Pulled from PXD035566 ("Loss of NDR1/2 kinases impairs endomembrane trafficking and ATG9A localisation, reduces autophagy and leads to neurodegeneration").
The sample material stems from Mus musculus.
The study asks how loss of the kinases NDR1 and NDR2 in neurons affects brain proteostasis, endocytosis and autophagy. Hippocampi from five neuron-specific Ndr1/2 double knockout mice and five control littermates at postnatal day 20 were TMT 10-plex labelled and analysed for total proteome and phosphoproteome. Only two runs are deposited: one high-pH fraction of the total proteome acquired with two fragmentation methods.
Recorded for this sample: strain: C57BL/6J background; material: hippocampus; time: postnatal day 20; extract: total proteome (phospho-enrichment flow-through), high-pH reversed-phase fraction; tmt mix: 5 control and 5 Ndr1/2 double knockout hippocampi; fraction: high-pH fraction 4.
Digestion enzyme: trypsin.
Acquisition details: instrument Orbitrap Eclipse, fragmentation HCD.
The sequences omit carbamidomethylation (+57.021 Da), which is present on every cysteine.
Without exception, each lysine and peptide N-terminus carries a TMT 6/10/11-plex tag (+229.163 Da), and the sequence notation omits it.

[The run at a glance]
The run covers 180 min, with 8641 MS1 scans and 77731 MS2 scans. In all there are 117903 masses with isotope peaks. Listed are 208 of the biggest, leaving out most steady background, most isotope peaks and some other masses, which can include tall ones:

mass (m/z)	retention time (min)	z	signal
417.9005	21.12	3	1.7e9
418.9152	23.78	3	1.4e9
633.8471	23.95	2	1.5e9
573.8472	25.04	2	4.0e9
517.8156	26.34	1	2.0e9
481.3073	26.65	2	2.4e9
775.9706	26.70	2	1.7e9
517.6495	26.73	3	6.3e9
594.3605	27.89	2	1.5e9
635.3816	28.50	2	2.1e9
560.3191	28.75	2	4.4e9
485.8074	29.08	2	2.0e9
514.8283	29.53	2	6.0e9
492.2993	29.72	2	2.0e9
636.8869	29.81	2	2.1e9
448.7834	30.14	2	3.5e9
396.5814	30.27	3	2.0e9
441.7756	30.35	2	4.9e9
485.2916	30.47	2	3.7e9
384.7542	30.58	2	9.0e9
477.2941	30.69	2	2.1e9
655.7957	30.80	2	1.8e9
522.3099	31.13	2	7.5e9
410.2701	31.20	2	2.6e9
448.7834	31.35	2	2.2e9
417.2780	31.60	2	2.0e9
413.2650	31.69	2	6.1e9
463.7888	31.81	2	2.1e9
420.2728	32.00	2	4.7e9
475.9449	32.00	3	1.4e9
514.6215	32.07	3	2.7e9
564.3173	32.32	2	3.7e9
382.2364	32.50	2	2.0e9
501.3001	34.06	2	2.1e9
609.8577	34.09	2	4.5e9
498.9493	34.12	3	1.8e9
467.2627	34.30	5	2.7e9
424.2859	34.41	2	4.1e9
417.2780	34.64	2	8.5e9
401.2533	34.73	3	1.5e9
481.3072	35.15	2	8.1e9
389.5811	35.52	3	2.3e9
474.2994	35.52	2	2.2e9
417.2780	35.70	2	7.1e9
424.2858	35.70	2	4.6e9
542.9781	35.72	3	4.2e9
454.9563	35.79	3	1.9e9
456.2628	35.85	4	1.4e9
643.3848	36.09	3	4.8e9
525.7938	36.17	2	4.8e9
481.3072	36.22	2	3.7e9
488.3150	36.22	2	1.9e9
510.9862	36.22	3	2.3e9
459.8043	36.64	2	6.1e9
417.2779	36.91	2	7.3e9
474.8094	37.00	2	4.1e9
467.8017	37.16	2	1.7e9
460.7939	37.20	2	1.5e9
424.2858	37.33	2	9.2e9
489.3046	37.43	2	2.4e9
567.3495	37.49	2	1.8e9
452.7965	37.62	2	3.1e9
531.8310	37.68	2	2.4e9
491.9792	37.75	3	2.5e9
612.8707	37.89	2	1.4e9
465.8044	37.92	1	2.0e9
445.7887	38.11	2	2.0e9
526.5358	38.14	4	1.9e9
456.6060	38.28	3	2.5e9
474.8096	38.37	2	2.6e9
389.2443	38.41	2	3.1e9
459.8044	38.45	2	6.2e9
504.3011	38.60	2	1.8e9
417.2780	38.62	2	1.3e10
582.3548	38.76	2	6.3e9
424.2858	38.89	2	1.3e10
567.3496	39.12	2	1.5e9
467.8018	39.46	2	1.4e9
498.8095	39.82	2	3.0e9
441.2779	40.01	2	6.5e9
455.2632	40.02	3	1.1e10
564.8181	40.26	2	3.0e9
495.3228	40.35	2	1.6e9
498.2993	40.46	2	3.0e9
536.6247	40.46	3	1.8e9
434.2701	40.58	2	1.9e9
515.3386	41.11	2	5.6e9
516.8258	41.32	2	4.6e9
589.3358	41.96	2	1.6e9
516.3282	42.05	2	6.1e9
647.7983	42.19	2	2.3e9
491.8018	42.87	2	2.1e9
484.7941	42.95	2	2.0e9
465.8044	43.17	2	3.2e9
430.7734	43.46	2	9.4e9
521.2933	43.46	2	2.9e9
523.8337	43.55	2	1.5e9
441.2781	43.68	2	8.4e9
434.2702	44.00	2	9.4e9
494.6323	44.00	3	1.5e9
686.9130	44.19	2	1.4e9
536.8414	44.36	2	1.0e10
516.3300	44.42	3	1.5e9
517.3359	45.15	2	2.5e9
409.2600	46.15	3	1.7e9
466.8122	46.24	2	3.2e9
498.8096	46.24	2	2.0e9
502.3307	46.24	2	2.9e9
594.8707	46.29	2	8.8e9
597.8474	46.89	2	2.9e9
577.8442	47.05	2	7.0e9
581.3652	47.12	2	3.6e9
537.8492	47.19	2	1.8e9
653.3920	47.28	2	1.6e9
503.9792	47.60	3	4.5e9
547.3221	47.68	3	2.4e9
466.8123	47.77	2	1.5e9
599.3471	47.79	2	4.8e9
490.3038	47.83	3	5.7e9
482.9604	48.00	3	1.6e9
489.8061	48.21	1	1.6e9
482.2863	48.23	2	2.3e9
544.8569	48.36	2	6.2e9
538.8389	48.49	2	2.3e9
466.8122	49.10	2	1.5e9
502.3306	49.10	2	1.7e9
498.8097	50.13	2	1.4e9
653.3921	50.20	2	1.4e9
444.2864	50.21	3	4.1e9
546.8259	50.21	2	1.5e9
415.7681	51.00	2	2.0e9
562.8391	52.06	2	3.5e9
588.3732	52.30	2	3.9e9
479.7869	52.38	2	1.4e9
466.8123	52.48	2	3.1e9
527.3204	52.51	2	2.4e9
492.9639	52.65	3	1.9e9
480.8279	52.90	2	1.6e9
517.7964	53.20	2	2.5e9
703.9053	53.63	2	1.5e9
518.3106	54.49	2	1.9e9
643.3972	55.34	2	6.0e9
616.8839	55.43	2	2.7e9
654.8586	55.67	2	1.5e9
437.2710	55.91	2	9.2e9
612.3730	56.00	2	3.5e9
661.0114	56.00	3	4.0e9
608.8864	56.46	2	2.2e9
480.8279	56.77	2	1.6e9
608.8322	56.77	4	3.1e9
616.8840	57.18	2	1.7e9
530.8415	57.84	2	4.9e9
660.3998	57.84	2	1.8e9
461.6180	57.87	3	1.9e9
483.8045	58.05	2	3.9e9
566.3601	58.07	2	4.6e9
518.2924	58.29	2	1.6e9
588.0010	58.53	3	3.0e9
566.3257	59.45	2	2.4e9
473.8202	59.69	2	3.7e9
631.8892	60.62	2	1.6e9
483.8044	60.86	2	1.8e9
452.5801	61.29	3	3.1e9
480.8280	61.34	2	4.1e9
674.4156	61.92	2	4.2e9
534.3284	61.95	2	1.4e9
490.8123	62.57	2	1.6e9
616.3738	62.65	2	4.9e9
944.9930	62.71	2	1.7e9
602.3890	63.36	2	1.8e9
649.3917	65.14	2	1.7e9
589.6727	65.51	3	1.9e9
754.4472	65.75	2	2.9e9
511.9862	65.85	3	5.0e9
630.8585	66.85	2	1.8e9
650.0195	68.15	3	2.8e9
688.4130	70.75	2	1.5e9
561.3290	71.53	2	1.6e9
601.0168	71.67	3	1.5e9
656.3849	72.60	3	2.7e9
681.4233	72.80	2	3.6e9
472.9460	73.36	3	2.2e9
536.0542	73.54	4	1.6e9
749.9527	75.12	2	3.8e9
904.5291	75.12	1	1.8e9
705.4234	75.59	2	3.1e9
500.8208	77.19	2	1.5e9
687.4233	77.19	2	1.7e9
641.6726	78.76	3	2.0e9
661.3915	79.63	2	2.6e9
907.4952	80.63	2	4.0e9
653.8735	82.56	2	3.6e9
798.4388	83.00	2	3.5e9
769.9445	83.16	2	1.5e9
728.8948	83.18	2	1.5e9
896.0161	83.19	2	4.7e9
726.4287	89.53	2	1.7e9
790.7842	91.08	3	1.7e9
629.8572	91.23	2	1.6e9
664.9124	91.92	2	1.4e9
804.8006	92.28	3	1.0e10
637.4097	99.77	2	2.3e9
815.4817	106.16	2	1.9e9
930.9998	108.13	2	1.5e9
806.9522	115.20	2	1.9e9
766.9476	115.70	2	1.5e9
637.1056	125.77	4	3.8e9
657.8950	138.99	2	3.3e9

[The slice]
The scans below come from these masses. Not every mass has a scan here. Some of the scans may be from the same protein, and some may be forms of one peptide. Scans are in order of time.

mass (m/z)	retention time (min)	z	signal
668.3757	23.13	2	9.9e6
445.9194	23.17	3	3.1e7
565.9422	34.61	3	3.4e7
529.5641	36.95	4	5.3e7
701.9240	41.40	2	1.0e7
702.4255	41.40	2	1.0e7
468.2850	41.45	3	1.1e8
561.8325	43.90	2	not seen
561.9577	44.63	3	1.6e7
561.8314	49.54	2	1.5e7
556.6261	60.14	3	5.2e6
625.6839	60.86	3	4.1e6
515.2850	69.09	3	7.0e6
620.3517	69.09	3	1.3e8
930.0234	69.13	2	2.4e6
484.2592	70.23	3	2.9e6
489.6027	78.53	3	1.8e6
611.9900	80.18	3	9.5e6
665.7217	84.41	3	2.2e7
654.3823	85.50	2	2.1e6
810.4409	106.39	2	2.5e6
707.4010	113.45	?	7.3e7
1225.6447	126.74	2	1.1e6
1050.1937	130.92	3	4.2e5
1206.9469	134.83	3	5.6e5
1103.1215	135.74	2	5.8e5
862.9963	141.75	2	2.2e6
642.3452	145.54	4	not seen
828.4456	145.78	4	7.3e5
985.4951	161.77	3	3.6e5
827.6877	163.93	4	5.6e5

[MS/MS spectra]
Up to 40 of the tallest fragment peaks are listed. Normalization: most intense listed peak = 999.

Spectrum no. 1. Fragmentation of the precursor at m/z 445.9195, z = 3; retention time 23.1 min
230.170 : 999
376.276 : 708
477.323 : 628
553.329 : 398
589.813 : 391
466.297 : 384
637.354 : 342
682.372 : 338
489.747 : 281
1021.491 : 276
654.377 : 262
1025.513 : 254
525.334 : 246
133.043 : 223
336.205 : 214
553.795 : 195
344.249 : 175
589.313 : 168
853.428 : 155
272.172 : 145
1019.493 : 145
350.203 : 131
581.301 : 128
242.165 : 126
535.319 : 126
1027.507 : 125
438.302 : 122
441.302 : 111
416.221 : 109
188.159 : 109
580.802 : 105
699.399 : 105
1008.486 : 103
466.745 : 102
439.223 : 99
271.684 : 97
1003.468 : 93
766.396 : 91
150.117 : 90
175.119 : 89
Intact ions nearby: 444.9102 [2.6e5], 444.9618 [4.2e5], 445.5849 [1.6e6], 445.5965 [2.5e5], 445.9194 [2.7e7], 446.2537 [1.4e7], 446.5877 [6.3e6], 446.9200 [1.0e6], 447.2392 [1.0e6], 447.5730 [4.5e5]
Hits: {"PRSECTK": 0.99}
Fragment assignments: 376.28 = y1; 477.32 = y2; 637.35 = y3; 766.40 = y4; 853.43 = y5; 242.17 = b2++; 699.40 = b4; 350.20 = b4++; 466.30 = b2-NH3; 553.33 = b3-NH3; 682.37 = b4-NH3; 133.04 = imm C(cam); 230.17 = intact tag

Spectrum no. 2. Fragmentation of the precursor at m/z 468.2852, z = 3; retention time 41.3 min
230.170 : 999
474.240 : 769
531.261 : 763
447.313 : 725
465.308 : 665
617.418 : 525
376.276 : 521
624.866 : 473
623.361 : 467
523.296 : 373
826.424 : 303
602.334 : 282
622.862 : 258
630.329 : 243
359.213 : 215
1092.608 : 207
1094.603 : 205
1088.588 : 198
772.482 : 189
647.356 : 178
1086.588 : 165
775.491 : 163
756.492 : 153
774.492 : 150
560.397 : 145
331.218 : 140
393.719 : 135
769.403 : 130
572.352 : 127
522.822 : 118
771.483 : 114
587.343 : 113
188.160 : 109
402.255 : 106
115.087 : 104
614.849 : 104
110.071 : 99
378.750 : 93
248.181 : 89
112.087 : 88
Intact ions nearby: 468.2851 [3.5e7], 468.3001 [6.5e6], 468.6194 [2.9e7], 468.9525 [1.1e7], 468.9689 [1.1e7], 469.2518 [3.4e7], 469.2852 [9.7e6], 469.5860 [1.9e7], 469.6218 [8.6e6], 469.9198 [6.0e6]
Hits: {"EDGVRGLAK": 0.99}
Fragment assignments: 376.28 = y1; 447.31 = y2; 560.40 = y3; 617.42 = y4; 465.31 = y7++; 522.82 = y8++; 359.21 = b1; 474.24 = b2; 531.26 = b3; 630.33 = b4; 393.72 = b5++; 756.49 = y5-NH3; 378.75 = y5-NH3++; 769.40 = b5-NH3; 826.42 = b6-NH3; 331.22 = a1; 602.33 = a4; 112.09 = imm R-NH3; 230.17 = intact tag

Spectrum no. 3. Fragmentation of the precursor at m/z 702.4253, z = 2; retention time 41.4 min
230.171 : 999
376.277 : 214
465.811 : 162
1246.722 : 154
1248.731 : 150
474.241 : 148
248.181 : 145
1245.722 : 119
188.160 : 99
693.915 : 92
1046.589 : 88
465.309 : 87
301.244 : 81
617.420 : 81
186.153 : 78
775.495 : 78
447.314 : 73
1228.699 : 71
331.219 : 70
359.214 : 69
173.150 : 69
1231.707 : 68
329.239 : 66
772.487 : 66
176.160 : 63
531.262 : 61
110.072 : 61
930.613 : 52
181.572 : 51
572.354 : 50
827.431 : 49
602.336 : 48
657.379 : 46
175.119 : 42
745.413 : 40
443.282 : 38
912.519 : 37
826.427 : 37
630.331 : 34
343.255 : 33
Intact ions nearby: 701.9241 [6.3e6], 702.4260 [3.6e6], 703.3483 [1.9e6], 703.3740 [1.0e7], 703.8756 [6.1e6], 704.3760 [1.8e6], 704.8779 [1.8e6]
Hits: {"EDGVRGLAK at M+1": 0.99}
Fragment assignments: 376.28 = y1; 447.31 = y2; 617.42 = y4; 465.31 = y7++; 359.21 = b1; 474.24 = b2; 531.26 = b3; 630.33 = b4; 826.43 = b6-NH3; 331.22 = a1; 602.34 = a4; 230.17 = intact tag; 465.81 = y7++ M+1; 827.43 = b6-NH3 M+1

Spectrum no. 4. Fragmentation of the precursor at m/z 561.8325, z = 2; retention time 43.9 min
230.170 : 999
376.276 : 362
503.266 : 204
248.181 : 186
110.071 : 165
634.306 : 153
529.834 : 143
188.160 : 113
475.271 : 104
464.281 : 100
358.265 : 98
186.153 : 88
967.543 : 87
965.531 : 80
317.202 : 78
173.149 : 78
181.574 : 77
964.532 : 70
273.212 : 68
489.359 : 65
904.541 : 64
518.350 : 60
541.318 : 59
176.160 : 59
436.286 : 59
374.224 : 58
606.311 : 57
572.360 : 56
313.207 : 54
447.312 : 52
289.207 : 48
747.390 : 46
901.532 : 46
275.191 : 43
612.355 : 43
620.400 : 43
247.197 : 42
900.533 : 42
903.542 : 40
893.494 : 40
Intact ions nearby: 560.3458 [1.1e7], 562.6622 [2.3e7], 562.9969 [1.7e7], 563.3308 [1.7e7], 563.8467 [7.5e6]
Hits: {"SGETAAK at M+1": 0.80}
Fragment assignments: 376.28 = y1; 447.31 = y2; 518.35 = y3; 317.20 = b1; 374.22 = b2; 503.27 = b3; 358.27 = y1-H2O; 289.21 = a1; 475.27 = a3; 230.17 = intact tag

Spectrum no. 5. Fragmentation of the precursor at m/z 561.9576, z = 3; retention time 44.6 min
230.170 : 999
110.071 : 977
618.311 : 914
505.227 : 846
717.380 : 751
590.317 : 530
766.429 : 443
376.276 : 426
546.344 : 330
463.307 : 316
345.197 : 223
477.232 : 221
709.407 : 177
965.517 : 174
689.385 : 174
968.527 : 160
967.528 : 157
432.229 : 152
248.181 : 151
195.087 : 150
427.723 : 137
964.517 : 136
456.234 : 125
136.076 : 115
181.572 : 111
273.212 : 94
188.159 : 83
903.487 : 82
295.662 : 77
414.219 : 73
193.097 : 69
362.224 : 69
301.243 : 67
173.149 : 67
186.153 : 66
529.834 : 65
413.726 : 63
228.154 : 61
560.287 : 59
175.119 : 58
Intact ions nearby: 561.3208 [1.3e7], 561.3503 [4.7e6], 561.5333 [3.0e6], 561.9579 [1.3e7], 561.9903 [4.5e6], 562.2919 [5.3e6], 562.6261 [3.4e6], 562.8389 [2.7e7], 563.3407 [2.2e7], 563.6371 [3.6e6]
Hits: {"DCIVHGYM[+15.9949]SK": 0.99}
Fragment assignments: 376.28 = y1; 463.31 = y2; 345.20 = b1; 505.23 = b2; 618.31 = b3; 717.38 = b4; 427.72 = b5++; 456.23 = b6++; 546.34 = y3-CH4SO; 709.41 = y4-CH4SO; 766.43 = y5-CH4SO; 903.49 = y6-CH4SO; 477.23 = a2; 689.39 = a4; 195.09 = internal HG; 110.07 = imm H; 136.08 = imm Y; 230.17 = intact tag

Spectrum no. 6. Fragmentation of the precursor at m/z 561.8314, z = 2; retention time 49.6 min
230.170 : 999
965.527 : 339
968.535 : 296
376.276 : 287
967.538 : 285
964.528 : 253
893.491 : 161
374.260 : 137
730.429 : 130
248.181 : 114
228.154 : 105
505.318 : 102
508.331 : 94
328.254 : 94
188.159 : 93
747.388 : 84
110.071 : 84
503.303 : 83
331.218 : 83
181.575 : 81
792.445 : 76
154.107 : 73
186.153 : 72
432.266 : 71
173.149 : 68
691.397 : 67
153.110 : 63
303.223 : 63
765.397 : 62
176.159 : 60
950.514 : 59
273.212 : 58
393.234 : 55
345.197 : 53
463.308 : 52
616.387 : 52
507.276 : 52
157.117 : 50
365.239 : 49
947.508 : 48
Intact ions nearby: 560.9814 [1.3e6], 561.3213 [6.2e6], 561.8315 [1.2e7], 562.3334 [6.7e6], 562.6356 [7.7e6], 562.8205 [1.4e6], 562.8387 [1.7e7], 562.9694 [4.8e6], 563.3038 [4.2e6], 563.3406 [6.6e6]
Hits: no confident match

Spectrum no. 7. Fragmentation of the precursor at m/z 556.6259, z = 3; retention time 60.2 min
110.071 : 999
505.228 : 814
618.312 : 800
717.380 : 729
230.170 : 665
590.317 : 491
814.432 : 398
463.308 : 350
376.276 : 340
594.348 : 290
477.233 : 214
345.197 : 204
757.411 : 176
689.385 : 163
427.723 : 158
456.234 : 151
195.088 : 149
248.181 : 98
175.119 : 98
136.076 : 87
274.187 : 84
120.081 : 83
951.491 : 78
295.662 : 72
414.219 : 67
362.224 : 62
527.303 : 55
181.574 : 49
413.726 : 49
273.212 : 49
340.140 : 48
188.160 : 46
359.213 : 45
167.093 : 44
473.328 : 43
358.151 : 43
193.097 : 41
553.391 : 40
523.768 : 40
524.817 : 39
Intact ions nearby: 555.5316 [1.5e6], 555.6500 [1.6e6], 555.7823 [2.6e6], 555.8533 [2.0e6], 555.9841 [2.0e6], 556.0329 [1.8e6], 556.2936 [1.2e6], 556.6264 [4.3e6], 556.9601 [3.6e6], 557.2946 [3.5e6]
Compared with scan 5, the neutral mass is about 16.00 Da lighter. Shared peaks include scan 5's b1, b2, b3, b4, b5++, b6++, y1 and y2.
Hits: {"DCIVHGYMSK": 0.99}
Fragment assignments: 376.28 = y1; 463.31 = y2; 594.35 = y3; 757.41 = y4; 814.43 = y5; 951.49 = y6; 345.20 = b1; 505.23 = b2; 618.31 = b3; 717.38 = b4; 427.72 = b5++; 456.23 = b6++; 477.23 = a2; 590.32 = a3; 689.39 = a4; 167.09 = internal HG-CO; 195.09 = internal HG; 358.15 = internal HGY; 110.07 = imm H; 136.08 = imm Y; 230.17 = intact tag

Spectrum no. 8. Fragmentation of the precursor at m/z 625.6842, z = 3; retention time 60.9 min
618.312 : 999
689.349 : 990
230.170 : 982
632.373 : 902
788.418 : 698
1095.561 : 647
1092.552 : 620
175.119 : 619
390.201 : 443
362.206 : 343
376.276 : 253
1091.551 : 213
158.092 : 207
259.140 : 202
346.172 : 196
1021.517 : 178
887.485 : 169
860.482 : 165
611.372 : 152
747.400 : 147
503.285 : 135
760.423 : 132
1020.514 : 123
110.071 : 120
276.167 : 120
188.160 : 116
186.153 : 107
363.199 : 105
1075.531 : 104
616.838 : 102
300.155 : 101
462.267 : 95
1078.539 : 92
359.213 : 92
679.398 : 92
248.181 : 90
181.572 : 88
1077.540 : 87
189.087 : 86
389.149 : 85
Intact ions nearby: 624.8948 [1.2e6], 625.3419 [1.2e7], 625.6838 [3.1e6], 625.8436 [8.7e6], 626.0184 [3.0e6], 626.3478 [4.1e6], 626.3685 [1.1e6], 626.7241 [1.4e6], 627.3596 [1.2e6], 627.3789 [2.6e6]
Hits: {"ELRPNEEVTW[+15.9949]K": 0.25, "RNEIQRLEM[+15.9949]LATR": 0.20}
The fragments do not clearly separate these candidates.
Fragment assignments (top candidate): 376.28 = y1; 679.40 = y3; 359.21 = b1; 611.37 = b3-NH3; 230.17 = intact tag

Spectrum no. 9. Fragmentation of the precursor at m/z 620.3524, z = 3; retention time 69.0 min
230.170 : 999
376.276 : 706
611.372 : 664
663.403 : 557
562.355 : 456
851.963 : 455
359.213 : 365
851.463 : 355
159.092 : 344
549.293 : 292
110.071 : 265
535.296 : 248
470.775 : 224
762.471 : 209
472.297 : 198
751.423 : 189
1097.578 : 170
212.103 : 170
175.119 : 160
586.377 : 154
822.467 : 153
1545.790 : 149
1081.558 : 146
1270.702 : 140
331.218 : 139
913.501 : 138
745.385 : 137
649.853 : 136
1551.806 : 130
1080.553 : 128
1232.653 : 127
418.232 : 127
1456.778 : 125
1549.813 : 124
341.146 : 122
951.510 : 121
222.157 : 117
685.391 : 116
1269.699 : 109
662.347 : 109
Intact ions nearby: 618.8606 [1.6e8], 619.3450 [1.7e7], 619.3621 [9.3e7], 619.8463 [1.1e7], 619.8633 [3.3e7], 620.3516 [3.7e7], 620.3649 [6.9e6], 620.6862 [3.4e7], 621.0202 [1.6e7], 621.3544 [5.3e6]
Hits: {"ELRPNEEVTWK": 0.99}
Fragment assignments: 376.28 = y1; 562.36 = y2; 663.40 = y3; 762.47 = y4; 359.21 = b1; 472.30 = b2; 1097.58 = b7; 549.29 = b7++; 611.37 = b3-NH3; 822.47 = b5-NH3; 951.51 = b6-NH3; 1080.55 = b7-NH3; 331.22 = a1; 212.10 = internal PN; 341.15 = internal PNE; 159.09 = imm W; 230.17 = intact tag; 1081.56 = b7-NH3 M+1

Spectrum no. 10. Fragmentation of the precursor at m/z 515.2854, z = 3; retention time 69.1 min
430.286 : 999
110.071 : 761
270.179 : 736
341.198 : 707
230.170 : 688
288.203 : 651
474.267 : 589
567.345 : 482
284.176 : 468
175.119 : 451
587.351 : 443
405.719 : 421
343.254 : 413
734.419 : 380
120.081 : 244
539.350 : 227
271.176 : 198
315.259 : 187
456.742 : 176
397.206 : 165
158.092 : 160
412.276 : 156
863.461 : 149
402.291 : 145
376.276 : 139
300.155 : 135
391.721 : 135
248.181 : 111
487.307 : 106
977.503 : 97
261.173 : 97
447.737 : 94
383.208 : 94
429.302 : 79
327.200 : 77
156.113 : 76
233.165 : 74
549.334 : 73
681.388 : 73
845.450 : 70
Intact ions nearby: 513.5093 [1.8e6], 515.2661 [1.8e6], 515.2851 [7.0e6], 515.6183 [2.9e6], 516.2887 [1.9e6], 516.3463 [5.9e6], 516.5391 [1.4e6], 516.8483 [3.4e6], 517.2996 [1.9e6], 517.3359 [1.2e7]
Hits: {"LSHNEFIGEIR": 0.99}
Fragment assignments: 175.12 = y1; 288.20 = y2; 474.27 = y4; 587.35 = y5; 734.42 = y6; 863.46 = y7; 977.50 = y8; 343.25 = b1; 430.29 = b2; 567.35 = b3; 284.18 = b3++; 681.39 = b4; 341.20 = b4++; 405.72 = b5++; 158.09 = y1-NH3; 271.18 = y2-NH3; 845.45 = y7-H2O; 412.28 = b2-H2O; 549.33 = b3-H2O; 397.21 = b5-NH3++; 315.26 = a1; 402.29 = a2; 539.35 = a3; 300.16 = internal IGE; 110.07 = imm H; 120.08 = imm F; 230.17 = intact tag

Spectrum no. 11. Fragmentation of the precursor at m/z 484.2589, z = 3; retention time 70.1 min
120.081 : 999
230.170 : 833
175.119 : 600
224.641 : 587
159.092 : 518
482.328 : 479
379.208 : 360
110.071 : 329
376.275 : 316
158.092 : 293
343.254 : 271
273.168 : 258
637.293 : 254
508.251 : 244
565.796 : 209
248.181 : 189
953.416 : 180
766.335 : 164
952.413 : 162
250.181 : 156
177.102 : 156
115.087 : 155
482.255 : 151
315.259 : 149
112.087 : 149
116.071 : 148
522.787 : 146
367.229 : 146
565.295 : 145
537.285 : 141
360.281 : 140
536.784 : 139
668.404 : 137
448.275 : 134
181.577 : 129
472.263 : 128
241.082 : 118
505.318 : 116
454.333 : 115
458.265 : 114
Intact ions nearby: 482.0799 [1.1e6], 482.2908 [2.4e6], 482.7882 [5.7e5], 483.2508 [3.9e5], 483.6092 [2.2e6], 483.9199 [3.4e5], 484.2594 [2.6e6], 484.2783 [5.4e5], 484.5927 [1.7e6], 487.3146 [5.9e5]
Hits: {"LRWEEEGFR": 0.99}
Fragment assignments: 175.12 = y1; 379.21 = y3; 508.25 = y4; 637.29 = y5; 766.34 = y6; 952.41 = y7; 343.25 = b1; 250.18 = b2++; 472.26 = b5++; 536.78 = b6++; 565.30 = b7++; 158.09 = y1-NH3; 482.33 = b2-NH3; 668.40 = b3-NH3; 315.26 = a1; 112.09 = imm R-NH3; 120.08 = imm F; 159.09 = imm W; 230.17 = intact tag; 537.29 = b6++ M+1; 953.42 = y7 M+1

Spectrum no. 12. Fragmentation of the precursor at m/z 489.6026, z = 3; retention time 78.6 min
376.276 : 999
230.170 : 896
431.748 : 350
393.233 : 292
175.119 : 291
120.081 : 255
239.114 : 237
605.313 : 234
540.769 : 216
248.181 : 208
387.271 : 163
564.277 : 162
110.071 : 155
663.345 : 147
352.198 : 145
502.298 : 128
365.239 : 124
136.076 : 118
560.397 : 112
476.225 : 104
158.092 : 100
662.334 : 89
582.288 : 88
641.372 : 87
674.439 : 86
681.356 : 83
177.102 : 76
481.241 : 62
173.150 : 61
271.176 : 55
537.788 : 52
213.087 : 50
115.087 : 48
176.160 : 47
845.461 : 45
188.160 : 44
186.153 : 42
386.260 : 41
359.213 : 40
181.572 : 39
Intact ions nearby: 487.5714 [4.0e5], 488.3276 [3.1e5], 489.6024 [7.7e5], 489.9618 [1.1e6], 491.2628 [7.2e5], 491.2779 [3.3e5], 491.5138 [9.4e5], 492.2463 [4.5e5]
Hits: {"YPN[+0.9840]GFRDVLR": 0.99}
Fragment assignments: 175.12 = y1; 387.27 = y3; 502.30 = y4; 431.75 = y7++; 537.79 = y9++; 393.23 = b1; 605.31 = b3; 662.33 = b4; 540.77 = b7++; 158.09 = y1-NH3; 271.18 = y2-NH3; 641.37 = y5-NH3; 845.46 = y7-NH3; 365.24 = a1; 476.23 = internal N[+0.9840]GFR; 120.08 = imm F; 136.08 = imm Y; 230.17 = intact tag

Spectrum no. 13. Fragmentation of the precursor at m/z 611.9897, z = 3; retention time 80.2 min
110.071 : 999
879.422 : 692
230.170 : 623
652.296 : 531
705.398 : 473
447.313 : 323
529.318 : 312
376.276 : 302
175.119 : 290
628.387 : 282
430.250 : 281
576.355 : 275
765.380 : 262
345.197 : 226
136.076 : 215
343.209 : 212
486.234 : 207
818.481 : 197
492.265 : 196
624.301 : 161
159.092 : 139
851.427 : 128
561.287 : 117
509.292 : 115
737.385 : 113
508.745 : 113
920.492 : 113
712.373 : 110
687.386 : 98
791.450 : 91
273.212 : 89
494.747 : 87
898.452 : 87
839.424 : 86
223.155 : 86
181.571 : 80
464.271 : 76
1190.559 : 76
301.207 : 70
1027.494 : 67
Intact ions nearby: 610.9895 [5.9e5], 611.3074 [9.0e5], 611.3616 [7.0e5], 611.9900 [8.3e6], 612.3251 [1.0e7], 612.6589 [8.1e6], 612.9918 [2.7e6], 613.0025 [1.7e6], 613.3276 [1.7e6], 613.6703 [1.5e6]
Hits: {"DFCLNHLEEAK": 0.99}
Fragment assignments: 376.28 = y1; 447.31 = y2; 576.36 = y3; 705.40 = y4; 818.48 = y5; 345.20 = b1; 492.27 = b2; 652.30 = b3; 765.38 = b4; 879.42 = b5; 508.75 = b6++; 687.39 = y4-H2O; 464.27 = a2; 624.30 = a3; 737.39 = a4; 851.43 = a5; 110.07 = imm H; 230.17 = intact tag

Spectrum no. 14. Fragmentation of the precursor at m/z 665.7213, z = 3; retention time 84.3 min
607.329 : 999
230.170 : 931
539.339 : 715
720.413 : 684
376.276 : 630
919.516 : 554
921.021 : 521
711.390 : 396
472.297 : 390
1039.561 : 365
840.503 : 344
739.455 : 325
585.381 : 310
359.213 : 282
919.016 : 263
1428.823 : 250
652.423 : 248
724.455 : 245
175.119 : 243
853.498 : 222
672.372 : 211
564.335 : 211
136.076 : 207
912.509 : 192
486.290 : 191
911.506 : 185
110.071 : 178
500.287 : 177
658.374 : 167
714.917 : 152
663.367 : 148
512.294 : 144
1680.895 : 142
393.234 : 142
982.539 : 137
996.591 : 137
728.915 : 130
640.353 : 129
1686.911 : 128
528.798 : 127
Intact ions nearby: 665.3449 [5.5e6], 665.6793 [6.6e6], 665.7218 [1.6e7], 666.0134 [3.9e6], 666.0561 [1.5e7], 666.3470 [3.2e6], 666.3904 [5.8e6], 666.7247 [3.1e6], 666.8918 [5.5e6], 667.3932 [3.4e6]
Hits: {"ELIREEGVTSLYK": 0.99}
Fragment assignments: 376.28 = y1; 539.34 = y2; 652.42 = y3; 739.46 = y4; 840.50 = y5; 996.59 = y7; 359.21 = b1; 472.30 = b2; 585.38 = b3; 500.29 = b6++; 528.80 = b7++; 672.37 = b10++; 728.92 = b11++; 724.46 = b4-NH3; 853.50 = b5-NH3; 982.54 = b6-NH3; 1039.56 = b7-NH3; 663.37 = b10-H2O++; 136.08 = imm Y; 230.17 = intact tag

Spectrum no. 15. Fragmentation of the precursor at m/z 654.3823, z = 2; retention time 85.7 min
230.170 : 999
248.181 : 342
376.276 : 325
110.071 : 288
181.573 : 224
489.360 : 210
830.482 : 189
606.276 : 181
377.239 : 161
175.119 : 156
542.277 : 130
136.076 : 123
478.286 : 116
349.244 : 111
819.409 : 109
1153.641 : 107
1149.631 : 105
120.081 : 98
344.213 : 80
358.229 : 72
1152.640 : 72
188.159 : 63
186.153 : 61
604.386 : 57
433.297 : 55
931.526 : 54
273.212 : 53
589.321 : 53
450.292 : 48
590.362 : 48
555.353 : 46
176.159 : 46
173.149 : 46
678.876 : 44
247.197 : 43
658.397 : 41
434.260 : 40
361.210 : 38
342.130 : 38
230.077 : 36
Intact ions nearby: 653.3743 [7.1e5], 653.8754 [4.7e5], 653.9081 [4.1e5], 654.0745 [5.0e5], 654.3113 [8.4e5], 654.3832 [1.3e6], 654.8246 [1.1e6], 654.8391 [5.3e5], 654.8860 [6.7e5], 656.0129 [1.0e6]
Hits: {"FTPEDLK": 0.99}
Fragment assignments: 376.28 = y1; 489.36 = y2; 604.39 = y3; 830.48 = y5; 931.53 = y6; 377.24 = b1; 478.29 = b2; 819.41 = b5; 349.24 = a1; 450.29 = a2; 342.13 = internal PED; 120.08 = imm F; 230.17 = intact tag

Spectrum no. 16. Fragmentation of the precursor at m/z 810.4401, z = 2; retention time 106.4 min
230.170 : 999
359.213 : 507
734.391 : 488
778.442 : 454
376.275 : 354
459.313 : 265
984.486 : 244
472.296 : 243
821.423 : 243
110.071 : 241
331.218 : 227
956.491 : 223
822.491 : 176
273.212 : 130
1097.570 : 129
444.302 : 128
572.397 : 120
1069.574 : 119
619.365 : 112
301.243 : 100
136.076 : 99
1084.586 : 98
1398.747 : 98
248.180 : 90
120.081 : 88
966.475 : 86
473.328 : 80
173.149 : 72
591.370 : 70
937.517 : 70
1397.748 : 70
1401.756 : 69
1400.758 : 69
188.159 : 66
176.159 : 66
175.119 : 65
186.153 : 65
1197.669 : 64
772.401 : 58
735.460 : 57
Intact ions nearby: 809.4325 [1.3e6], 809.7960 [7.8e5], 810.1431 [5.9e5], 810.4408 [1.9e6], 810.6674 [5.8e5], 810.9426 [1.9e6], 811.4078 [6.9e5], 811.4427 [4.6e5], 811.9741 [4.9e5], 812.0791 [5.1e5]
Hits: {"EIFDSYIM[+15.9949]K": 0.99}
Fragment assignments: 376.28 = y1; 359.21 = b1; 472.30 = b2; 619.37 = b3; 734.39 = b4; 821.42 = b5; 984.49 = b6; 1097.57 = b7; 459.31 = y2-CH4SO; 572.40 = y3-CH4SO; 735.46 = y4-CH4SO; 822.49 = y5-CH4SO; 937.52 = y6-CH4SO; 1084.59 = y7-CH4SO; 1197.67 = y8-CH4SO; 966.48 = b6-H2O; 331.22 = a1; 444.30 = a2; 591.37 = a3; 956.49 = a6; 1069.57 = a7; 778.44 = parent-CH4SO++; 120.08 = imm F; 136.08 = imm Y; 230.17 = intact tag

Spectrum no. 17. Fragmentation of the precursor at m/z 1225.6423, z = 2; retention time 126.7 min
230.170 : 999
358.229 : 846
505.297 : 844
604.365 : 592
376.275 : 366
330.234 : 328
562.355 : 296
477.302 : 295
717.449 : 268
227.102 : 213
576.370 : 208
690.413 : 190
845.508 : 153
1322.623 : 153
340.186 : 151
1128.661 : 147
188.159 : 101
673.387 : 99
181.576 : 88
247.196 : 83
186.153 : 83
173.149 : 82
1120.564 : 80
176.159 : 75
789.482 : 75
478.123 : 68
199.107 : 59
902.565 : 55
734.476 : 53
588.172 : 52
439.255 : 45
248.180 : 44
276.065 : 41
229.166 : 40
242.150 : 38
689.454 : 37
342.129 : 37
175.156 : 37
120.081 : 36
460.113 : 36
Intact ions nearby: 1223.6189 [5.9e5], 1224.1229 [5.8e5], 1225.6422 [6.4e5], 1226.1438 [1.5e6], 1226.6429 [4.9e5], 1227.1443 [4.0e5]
Hits: {"QFVLQCDSDPELVQWK": 0.99}
Fragment assignments: 376.28 = y1; 562.36 = y2; 690.41 = y3; 789.48 = y4; 902.57 = y5; 1128.66 = y7; 358.23 = b1; 505.30 = b2; 604.37 = b3; 717.45 = b4; 845.51 = b5; 1120.56 = b7; 1322.62 = b9; 673.39 = y3-NH3; 330.23 = a1; 477.30 = a2; 576.37 = a3; 689.45 = a4; 199.11 = internal PE-CO; 227.10 = internal PE; 242.15 = internal LQ; 276.07 = internal CD; 340.19 = internal PEL; 342.13 = internal DPE; 439.26 = internal PELV; 478.12 = internal CDSD; 120.08 = imm F; 230.17 = intact tag

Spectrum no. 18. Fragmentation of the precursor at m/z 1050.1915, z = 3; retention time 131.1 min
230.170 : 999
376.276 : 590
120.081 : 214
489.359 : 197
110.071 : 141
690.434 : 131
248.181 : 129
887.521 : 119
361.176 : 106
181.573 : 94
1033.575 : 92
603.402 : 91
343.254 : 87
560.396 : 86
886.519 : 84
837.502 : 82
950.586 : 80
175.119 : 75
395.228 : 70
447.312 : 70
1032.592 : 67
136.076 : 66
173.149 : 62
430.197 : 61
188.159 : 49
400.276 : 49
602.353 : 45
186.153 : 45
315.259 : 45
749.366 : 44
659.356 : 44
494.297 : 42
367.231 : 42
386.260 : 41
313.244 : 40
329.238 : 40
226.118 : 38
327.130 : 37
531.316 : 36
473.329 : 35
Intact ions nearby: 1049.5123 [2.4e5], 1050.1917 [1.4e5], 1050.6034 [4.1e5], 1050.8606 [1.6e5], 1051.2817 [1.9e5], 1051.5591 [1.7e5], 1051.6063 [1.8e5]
Hits: {"VAMAPDGNGGLYCALADHQILEDMK at M+1": 0.35, "VAMAPDGN[+0.9840]GGLYCALADHQILEDMK": 0.20}
A deamidated peptide is hard to tell from a heavier isotope of the unmodified one.
Fragment assignments (top candidate): 376.28 = y1; 329.24 = b1; 400.28 = b2; 531.32 = b3; 602.35 = b4; 110.07 = imm H; 136.08 = imm Y; 230.17 = intact tag

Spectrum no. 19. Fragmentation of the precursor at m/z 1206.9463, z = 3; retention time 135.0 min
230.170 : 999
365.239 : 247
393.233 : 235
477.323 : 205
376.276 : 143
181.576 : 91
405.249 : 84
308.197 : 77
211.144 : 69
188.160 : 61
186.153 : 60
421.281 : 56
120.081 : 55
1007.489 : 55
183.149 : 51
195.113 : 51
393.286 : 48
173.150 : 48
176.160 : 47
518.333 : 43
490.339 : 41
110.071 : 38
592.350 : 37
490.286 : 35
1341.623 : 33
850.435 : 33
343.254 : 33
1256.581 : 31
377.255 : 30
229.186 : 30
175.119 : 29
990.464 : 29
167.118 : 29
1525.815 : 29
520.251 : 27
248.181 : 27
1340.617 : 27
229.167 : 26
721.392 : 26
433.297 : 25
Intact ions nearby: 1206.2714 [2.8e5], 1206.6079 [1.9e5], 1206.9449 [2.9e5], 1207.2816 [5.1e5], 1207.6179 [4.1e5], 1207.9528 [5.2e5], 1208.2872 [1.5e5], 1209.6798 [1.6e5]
Hits: {"YPPPLIPPRGEVNAADAFDIGSFDEEDTK": 0.90}
Fragment assignments: 376.28 = y1; 477.32 = y2; 592.35 = y3; 721.39 = y4; 850.44 = y5; 1256.58 = y9; 393.23 = b1; 490.29 = b2; 365.24 = a1; 308.20 = internal PPL; 405.25 = internal PPPL; 421.28 = internal PPLI; 518.33 = internal PPPLI; 120.08 = imm F; 230.17 = intact tag

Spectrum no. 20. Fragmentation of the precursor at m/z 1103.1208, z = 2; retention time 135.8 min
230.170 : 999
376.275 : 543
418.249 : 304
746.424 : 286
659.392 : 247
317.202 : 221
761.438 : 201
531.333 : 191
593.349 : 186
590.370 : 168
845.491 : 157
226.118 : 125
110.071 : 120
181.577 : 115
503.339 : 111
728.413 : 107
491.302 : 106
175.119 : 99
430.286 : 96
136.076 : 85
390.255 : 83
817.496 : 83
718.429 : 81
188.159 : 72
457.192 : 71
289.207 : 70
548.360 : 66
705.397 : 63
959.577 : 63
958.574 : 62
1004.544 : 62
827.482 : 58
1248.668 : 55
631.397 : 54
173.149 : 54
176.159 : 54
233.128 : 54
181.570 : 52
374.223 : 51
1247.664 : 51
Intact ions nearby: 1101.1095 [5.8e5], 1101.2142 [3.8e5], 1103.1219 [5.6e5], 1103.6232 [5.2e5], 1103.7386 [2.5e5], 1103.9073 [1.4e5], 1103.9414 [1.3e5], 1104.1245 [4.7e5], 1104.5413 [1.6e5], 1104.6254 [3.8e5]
Hits: {"STLQSVISGVGELDVDK": 0.99}
Fragment assignments: 376.28 = y1; 491.30 = y2; 590.37 = y3; 705.40 = y4; 1004.54 = y7; 1247.66 = y10; 317.20 = b1; 418.25 = b2; 531.33 = b3; 659.39 = b4; 746.42 = b5; 845.49 = b6; 958.57 = b7; 728.41 = b5-H2O; 827.48 = b6-H2O; 289.21 = a1; 390.26 = a2; 503.34 = a3; 631.40 = a4; 718.43 = a5; 817.50 = a6; 230.17 = intact tag; 959.58 = b7 M+1; 1248.67 = y10 M+1

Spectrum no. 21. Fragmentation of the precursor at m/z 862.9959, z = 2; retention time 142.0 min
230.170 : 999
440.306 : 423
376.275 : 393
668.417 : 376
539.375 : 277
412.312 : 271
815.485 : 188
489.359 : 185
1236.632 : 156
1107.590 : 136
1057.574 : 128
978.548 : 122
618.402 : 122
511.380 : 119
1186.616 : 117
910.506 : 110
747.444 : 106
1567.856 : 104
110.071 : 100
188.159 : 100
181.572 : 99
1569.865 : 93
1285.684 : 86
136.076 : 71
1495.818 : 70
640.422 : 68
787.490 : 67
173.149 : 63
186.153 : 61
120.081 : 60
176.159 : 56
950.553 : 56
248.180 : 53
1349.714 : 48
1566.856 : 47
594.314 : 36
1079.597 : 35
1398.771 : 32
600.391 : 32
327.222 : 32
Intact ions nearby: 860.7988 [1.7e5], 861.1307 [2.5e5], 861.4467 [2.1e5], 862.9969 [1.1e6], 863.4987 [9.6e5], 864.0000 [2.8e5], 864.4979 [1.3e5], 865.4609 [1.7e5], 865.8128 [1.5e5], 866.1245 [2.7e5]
Hits: {"PLVEFYEEIK": 0.99}
Fragment assignments: 376.28 = y1; 489.36 = y2; 618.40 = y3; 747.44 = y4; 910.51 = y5; 1057.57 = y6; 1186.62 = y7; 1285.68 = y8; 1398.77 = y9; 327.22 = b1; 440.31 = b2; 539.38 = b3; 668.42 = b4; 815.49 = b5; 978.55 = b6; 1107.59 = b7; 1236.63 = b8; 1349.71 = b9; 600.39 = y3-H2O; 412.31 = a2; 511.38 = a3; 640.42 = a4; 787.49 = a5; 950.55 = a6; 1079.60 = a7; 120.08 = imm F; 136.08 = imm Y; 230.17 = intact tag

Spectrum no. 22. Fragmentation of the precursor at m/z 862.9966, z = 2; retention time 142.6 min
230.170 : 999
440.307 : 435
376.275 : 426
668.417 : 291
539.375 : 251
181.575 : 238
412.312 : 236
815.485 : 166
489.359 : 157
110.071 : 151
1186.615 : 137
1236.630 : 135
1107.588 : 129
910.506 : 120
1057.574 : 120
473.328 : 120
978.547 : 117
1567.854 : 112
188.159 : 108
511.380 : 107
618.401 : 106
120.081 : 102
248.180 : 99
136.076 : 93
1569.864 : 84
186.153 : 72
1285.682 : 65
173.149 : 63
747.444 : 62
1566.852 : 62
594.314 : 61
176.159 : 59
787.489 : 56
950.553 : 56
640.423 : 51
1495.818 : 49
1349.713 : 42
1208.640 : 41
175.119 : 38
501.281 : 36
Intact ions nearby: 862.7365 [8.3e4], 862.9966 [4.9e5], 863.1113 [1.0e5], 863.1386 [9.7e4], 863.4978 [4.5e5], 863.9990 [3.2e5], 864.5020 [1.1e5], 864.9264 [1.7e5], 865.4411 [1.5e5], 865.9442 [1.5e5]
The same precursor as scan 21. Recurring here: that scan's y1, y2, y3, y4, y5, y6, y7 and y8.
Hits: {"PLVEFYEEIK": 0.99}
Fragment assignments: 376.28 = y1; 489.36 = y2; 618.40 = y3; 747.44 = y4; 910.51 = y5; 1057.57 = y6; 1186.62 = y7; 1285.68 = y8; 440.31 = b2; 539.38 = b3; 668.42 = b4; 815.49 = b5; 978.55 = b6; 1107.59 = b7; 1236.63 = b8; 1349.71 = b9; 412.31 = a2; 511.38 = a3; 640.42 = a4; 787.49 = a5; 950.55 = a6; 1208.64 = a8; 120.08 = imm F; 136.08 = imm Y; 230.17 = intact tag

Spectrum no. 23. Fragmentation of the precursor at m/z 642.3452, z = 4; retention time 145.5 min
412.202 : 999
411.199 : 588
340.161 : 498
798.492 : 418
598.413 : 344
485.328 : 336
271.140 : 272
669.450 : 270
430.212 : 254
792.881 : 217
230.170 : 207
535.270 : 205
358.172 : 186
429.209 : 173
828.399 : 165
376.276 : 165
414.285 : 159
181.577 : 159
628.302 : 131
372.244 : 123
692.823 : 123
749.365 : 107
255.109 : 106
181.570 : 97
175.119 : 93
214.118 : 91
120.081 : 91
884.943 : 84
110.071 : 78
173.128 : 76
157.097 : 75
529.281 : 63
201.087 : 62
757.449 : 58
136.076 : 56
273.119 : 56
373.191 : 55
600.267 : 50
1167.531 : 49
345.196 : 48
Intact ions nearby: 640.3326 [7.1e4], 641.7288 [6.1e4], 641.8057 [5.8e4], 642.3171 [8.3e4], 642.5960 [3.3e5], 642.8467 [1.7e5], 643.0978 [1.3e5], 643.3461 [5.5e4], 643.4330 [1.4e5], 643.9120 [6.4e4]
Hits: {"AALLAELASLEADALREHCQR": 0.99}
Fragment assignments: 175.12 = y1; 600.27 = y4; 535.27 = y8++; 628.30 = y10++; 692.82 = y11++; 749.37 = y12++; 792.88 = y13++; 828.40 = y14++; 884.94 = y15++; 372.24 = b2; 485.33 = b3; 598.41 = b4; 669.45 = b5; 798.49 = b6; 1167.53 = y9-NH3; 110.07 = imm H; 230.17 = intact tag

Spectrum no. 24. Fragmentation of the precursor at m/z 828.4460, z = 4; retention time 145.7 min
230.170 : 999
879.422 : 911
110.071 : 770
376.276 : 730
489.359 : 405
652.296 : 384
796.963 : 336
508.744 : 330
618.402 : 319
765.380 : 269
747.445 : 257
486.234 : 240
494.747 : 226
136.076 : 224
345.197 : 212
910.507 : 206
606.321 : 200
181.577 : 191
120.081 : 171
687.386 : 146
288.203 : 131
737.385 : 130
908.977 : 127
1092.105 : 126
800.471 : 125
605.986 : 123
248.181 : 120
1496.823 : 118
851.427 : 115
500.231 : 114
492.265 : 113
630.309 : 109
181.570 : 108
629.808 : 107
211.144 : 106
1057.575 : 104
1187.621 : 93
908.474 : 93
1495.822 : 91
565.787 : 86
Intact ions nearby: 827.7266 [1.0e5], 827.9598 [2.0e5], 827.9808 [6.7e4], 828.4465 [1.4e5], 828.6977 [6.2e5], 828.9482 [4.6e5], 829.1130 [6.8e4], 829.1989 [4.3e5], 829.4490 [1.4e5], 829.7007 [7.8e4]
Compared with scan 13, the neutral mass is about 1476.81 Da heavier. The peaks in common include that scan's b1, b2, b3, b4, b5, b6++ and y1.
Hits: {"DFCLNHLEEAKPLVEFYEEIK": 0.99}
Fragment assignments: 376.28 = y1; 489.36 = y2; 618.40 = y3; 747.45 = y4; 910.51 = y5; 1057.58 = y6; 1495.82 = y10; 345.20 = b1; 492.27 = b2; 652.30 = b3; 765.38 = b4; 879.42 = b5; 508.74 = b6++; 629.81 = b8++; 908.47 = b11++; 605.99 = b11+++; 500.23 = b6-NH3++; 737.39 = a4; 851.43 = a5; 211.14 = internal PL; 687.39 = internal EEAK; 110.07 = imm H; 120.08 = imm F; 136.08 = imm Y; 230.17 = intact tag; 606.32 = b11+++ M+1; 630.31 = b8++ M+1; 908.98 = b11++ M+1; 1496.82 = y10 M+1

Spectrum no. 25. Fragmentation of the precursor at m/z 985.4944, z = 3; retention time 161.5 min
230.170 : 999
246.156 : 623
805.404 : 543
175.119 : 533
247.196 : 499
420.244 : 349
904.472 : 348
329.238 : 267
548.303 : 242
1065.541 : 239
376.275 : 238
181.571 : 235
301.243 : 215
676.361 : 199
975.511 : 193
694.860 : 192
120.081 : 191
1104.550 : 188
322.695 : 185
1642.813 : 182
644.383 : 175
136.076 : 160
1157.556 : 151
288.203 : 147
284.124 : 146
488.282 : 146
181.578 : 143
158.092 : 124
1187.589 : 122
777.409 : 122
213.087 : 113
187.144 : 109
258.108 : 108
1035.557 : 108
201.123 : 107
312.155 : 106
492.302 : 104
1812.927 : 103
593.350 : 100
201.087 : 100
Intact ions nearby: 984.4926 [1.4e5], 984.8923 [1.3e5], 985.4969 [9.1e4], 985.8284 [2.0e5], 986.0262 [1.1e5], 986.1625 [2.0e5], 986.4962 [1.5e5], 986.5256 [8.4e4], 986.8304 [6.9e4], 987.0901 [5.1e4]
Hits: {"W[+3.9949]QQEVAETVFDTINAETDRLEAR": 0.90}
Fragment assignments: 175.12 = y1; 246.16 = y2; 488.28 = y4; 644.38 = y5; 322.70 = y5++; 694.86 = y12++; 420.24 = b1; 548.30 = b2; 676.36 = b3; 805.40 = b4; 904.47 = b5; 975.51 = b6; 1104.55 = b7; 158.09 = y1-NH3; 1157.56 = y10-NH3; 1187.59 = b8-H2O; 777.41 = a4; 201.09 = internal AE; 201.12 = internal TV; 258.11 = internal QE; 120.08 = imm F; 230.17 = intact tag

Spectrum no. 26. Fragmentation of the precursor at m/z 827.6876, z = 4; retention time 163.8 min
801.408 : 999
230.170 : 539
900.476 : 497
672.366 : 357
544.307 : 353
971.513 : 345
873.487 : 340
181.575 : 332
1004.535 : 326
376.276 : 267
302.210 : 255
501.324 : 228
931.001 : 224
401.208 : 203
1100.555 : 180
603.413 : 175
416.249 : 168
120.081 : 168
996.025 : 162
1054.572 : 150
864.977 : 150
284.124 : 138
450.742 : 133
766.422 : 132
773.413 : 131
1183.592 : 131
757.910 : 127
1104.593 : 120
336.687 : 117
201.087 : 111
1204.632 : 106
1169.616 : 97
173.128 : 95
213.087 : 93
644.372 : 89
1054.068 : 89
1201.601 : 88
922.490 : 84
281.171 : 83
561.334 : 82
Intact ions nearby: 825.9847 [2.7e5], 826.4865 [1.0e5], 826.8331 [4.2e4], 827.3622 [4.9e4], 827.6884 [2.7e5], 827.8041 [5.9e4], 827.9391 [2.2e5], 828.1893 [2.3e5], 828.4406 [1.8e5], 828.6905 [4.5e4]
Hits: {"WQQEVAETVFDTINAETDRLEARK": 0.99}
Fragment assignments: 376.28 = y1; 603.41 = y3; 302.21 = y3++; 501.32 = y6++; 766.42 = y11++; 873.49 = y13++; 931.00 = y14++; 1004.54 = y15++; 1054.07 = y16++; 1104.59 = y17++; 1204.63 = y19++; 416.25 = b1; 544.31 = b2; 672.37 = b3; 801.41 = b4; 900.48 = b5; 971.51 = b6; 1100.56 = b7; 1201.60 = b8; 757.91 = y11-NH3++; 864.98 = y13-NH3++; 922.49 = y14-NH3++; 996.03 = y15-NH3++; 1183.59 = b8-H2O; 644.37 = a3; 773.41 = a4; 201.09 = internal AE; 120.08 = imm F; 230.17 = intact tag; 1054.57 = y16++ M+1

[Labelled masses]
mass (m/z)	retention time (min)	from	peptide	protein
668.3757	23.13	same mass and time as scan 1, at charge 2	PRSECTK	Slc25a3
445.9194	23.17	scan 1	PRSECTK	Slc25a3
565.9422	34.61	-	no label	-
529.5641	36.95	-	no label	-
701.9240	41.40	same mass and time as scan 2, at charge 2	EDGVRGLAK	Slc25a3
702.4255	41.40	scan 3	EDGVRGLAK at M+1	Slc25a3
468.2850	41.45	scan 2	EDGVRGLAK	Slc25a3
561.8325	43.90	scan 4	SGETAAK at M+1 (uncertain)	-
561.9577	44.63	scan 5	DCIVHGYM[+15.9949]SK	Grk2
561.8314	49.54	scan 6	no label	-
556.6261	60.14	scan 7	DCIVHGYMSK	Grk2
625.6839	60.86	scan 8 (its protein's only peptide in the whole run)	ELRPNEEVTW[+15.9949]K (only a guess)	Ndufb1, if the peptide is right (rests on one peptide)
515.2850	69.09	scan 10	LSHNEFIGEIR	Doc2a
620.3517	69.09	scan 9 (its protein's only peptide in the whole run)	ELRPNEEVTWK	Ndufb1 (rests on one peptide)
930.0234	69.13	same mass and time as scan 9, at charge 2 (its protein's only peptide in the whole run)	ELRPNEEVTWK	Ndufb1 (rests on one peptide)
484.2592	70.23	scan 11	LRWEEEGFR	Uap1l1
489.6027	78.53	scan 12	YPN[+0.9840]GFRDVLR	Slc25a20
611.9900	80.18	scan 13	DFCLNHLEEAK	Grk2
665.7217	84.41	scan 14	ELIREEGVTSLYK	Slc25a20
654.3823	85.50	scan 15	FTPEDLK	Cep41
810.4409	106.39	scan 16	EIFDSYIM[+15.9949]K	Grk2
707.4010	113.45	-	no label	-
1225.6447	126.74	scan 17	QFVLQCDSDPELVQWK	Grk2
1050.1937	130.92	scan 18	VAMAPDGNGGLYCALADHQILEDMK at M+1 (only a guess)	Uap1l1, if the peptide is right
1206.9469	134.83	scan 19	YPPPLIPPRGEVNAADAFDIGSFDEEDTK	Grk2 (or a close relative)
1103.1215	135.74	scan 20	STLQSVISGVGELDVDK	Cep41
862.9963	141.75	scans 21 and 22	PLVEFYEEIK	Grk2
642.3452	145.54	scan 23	AALLAELASLEADALREHCQR	Uap1l1
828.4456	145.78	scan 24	DFCLNHLEEAKPLVEFYEEIK	Grk2
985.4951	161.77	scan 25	W[+3.9949]QQEVAETVFDTINAETDRLEAR	Grk2
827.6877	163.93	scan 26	WQQEVAETVFDTINAETDRLEARK	Grk2

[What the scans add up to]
- Scans 1, 2 and 3: 2 peptides of Solute carrier family 25 member 3 (Slc25a3, Q8VEM8). These scans cover residues 108-116 and 248-254 of its 357 residues.
- Scans 5, 7, 13, 16, 17, 19, 21, 22, 24, 25 and 26: 9 peptides of Beta-adrenergic receptor kinase 1 (Grk2, Q99MK8). These scans cover residues 70-90, 107-115, 466-494, 517-540, 558-567 and 629-644 of its 689 residues. 1 of the peptides could also come from a close relative.
- Scans 11 and 23: 2 peptides of UDP-N-acetylhexosamine pyrophosphorylase-like protein 1 (Uap1l1, Q3TW96). These scans cover residues 32-52 and 91-99 of its 507 residues. Scan 18 may belong here too.
- Scans 12 and 14: 2 peptides of Mitochondrial carnitine/acylcarnitine carrier protein (Slc25a20, Q9Z2Z6). These scans cover residues 245-267 of its 301 residues.
- Scans 15 and 20: 2 peptides of Centrosomal protein of 41 kDa (Cep41, Q99NF3). These scans cover residues 137-153 and 302-308 of its 373 residues.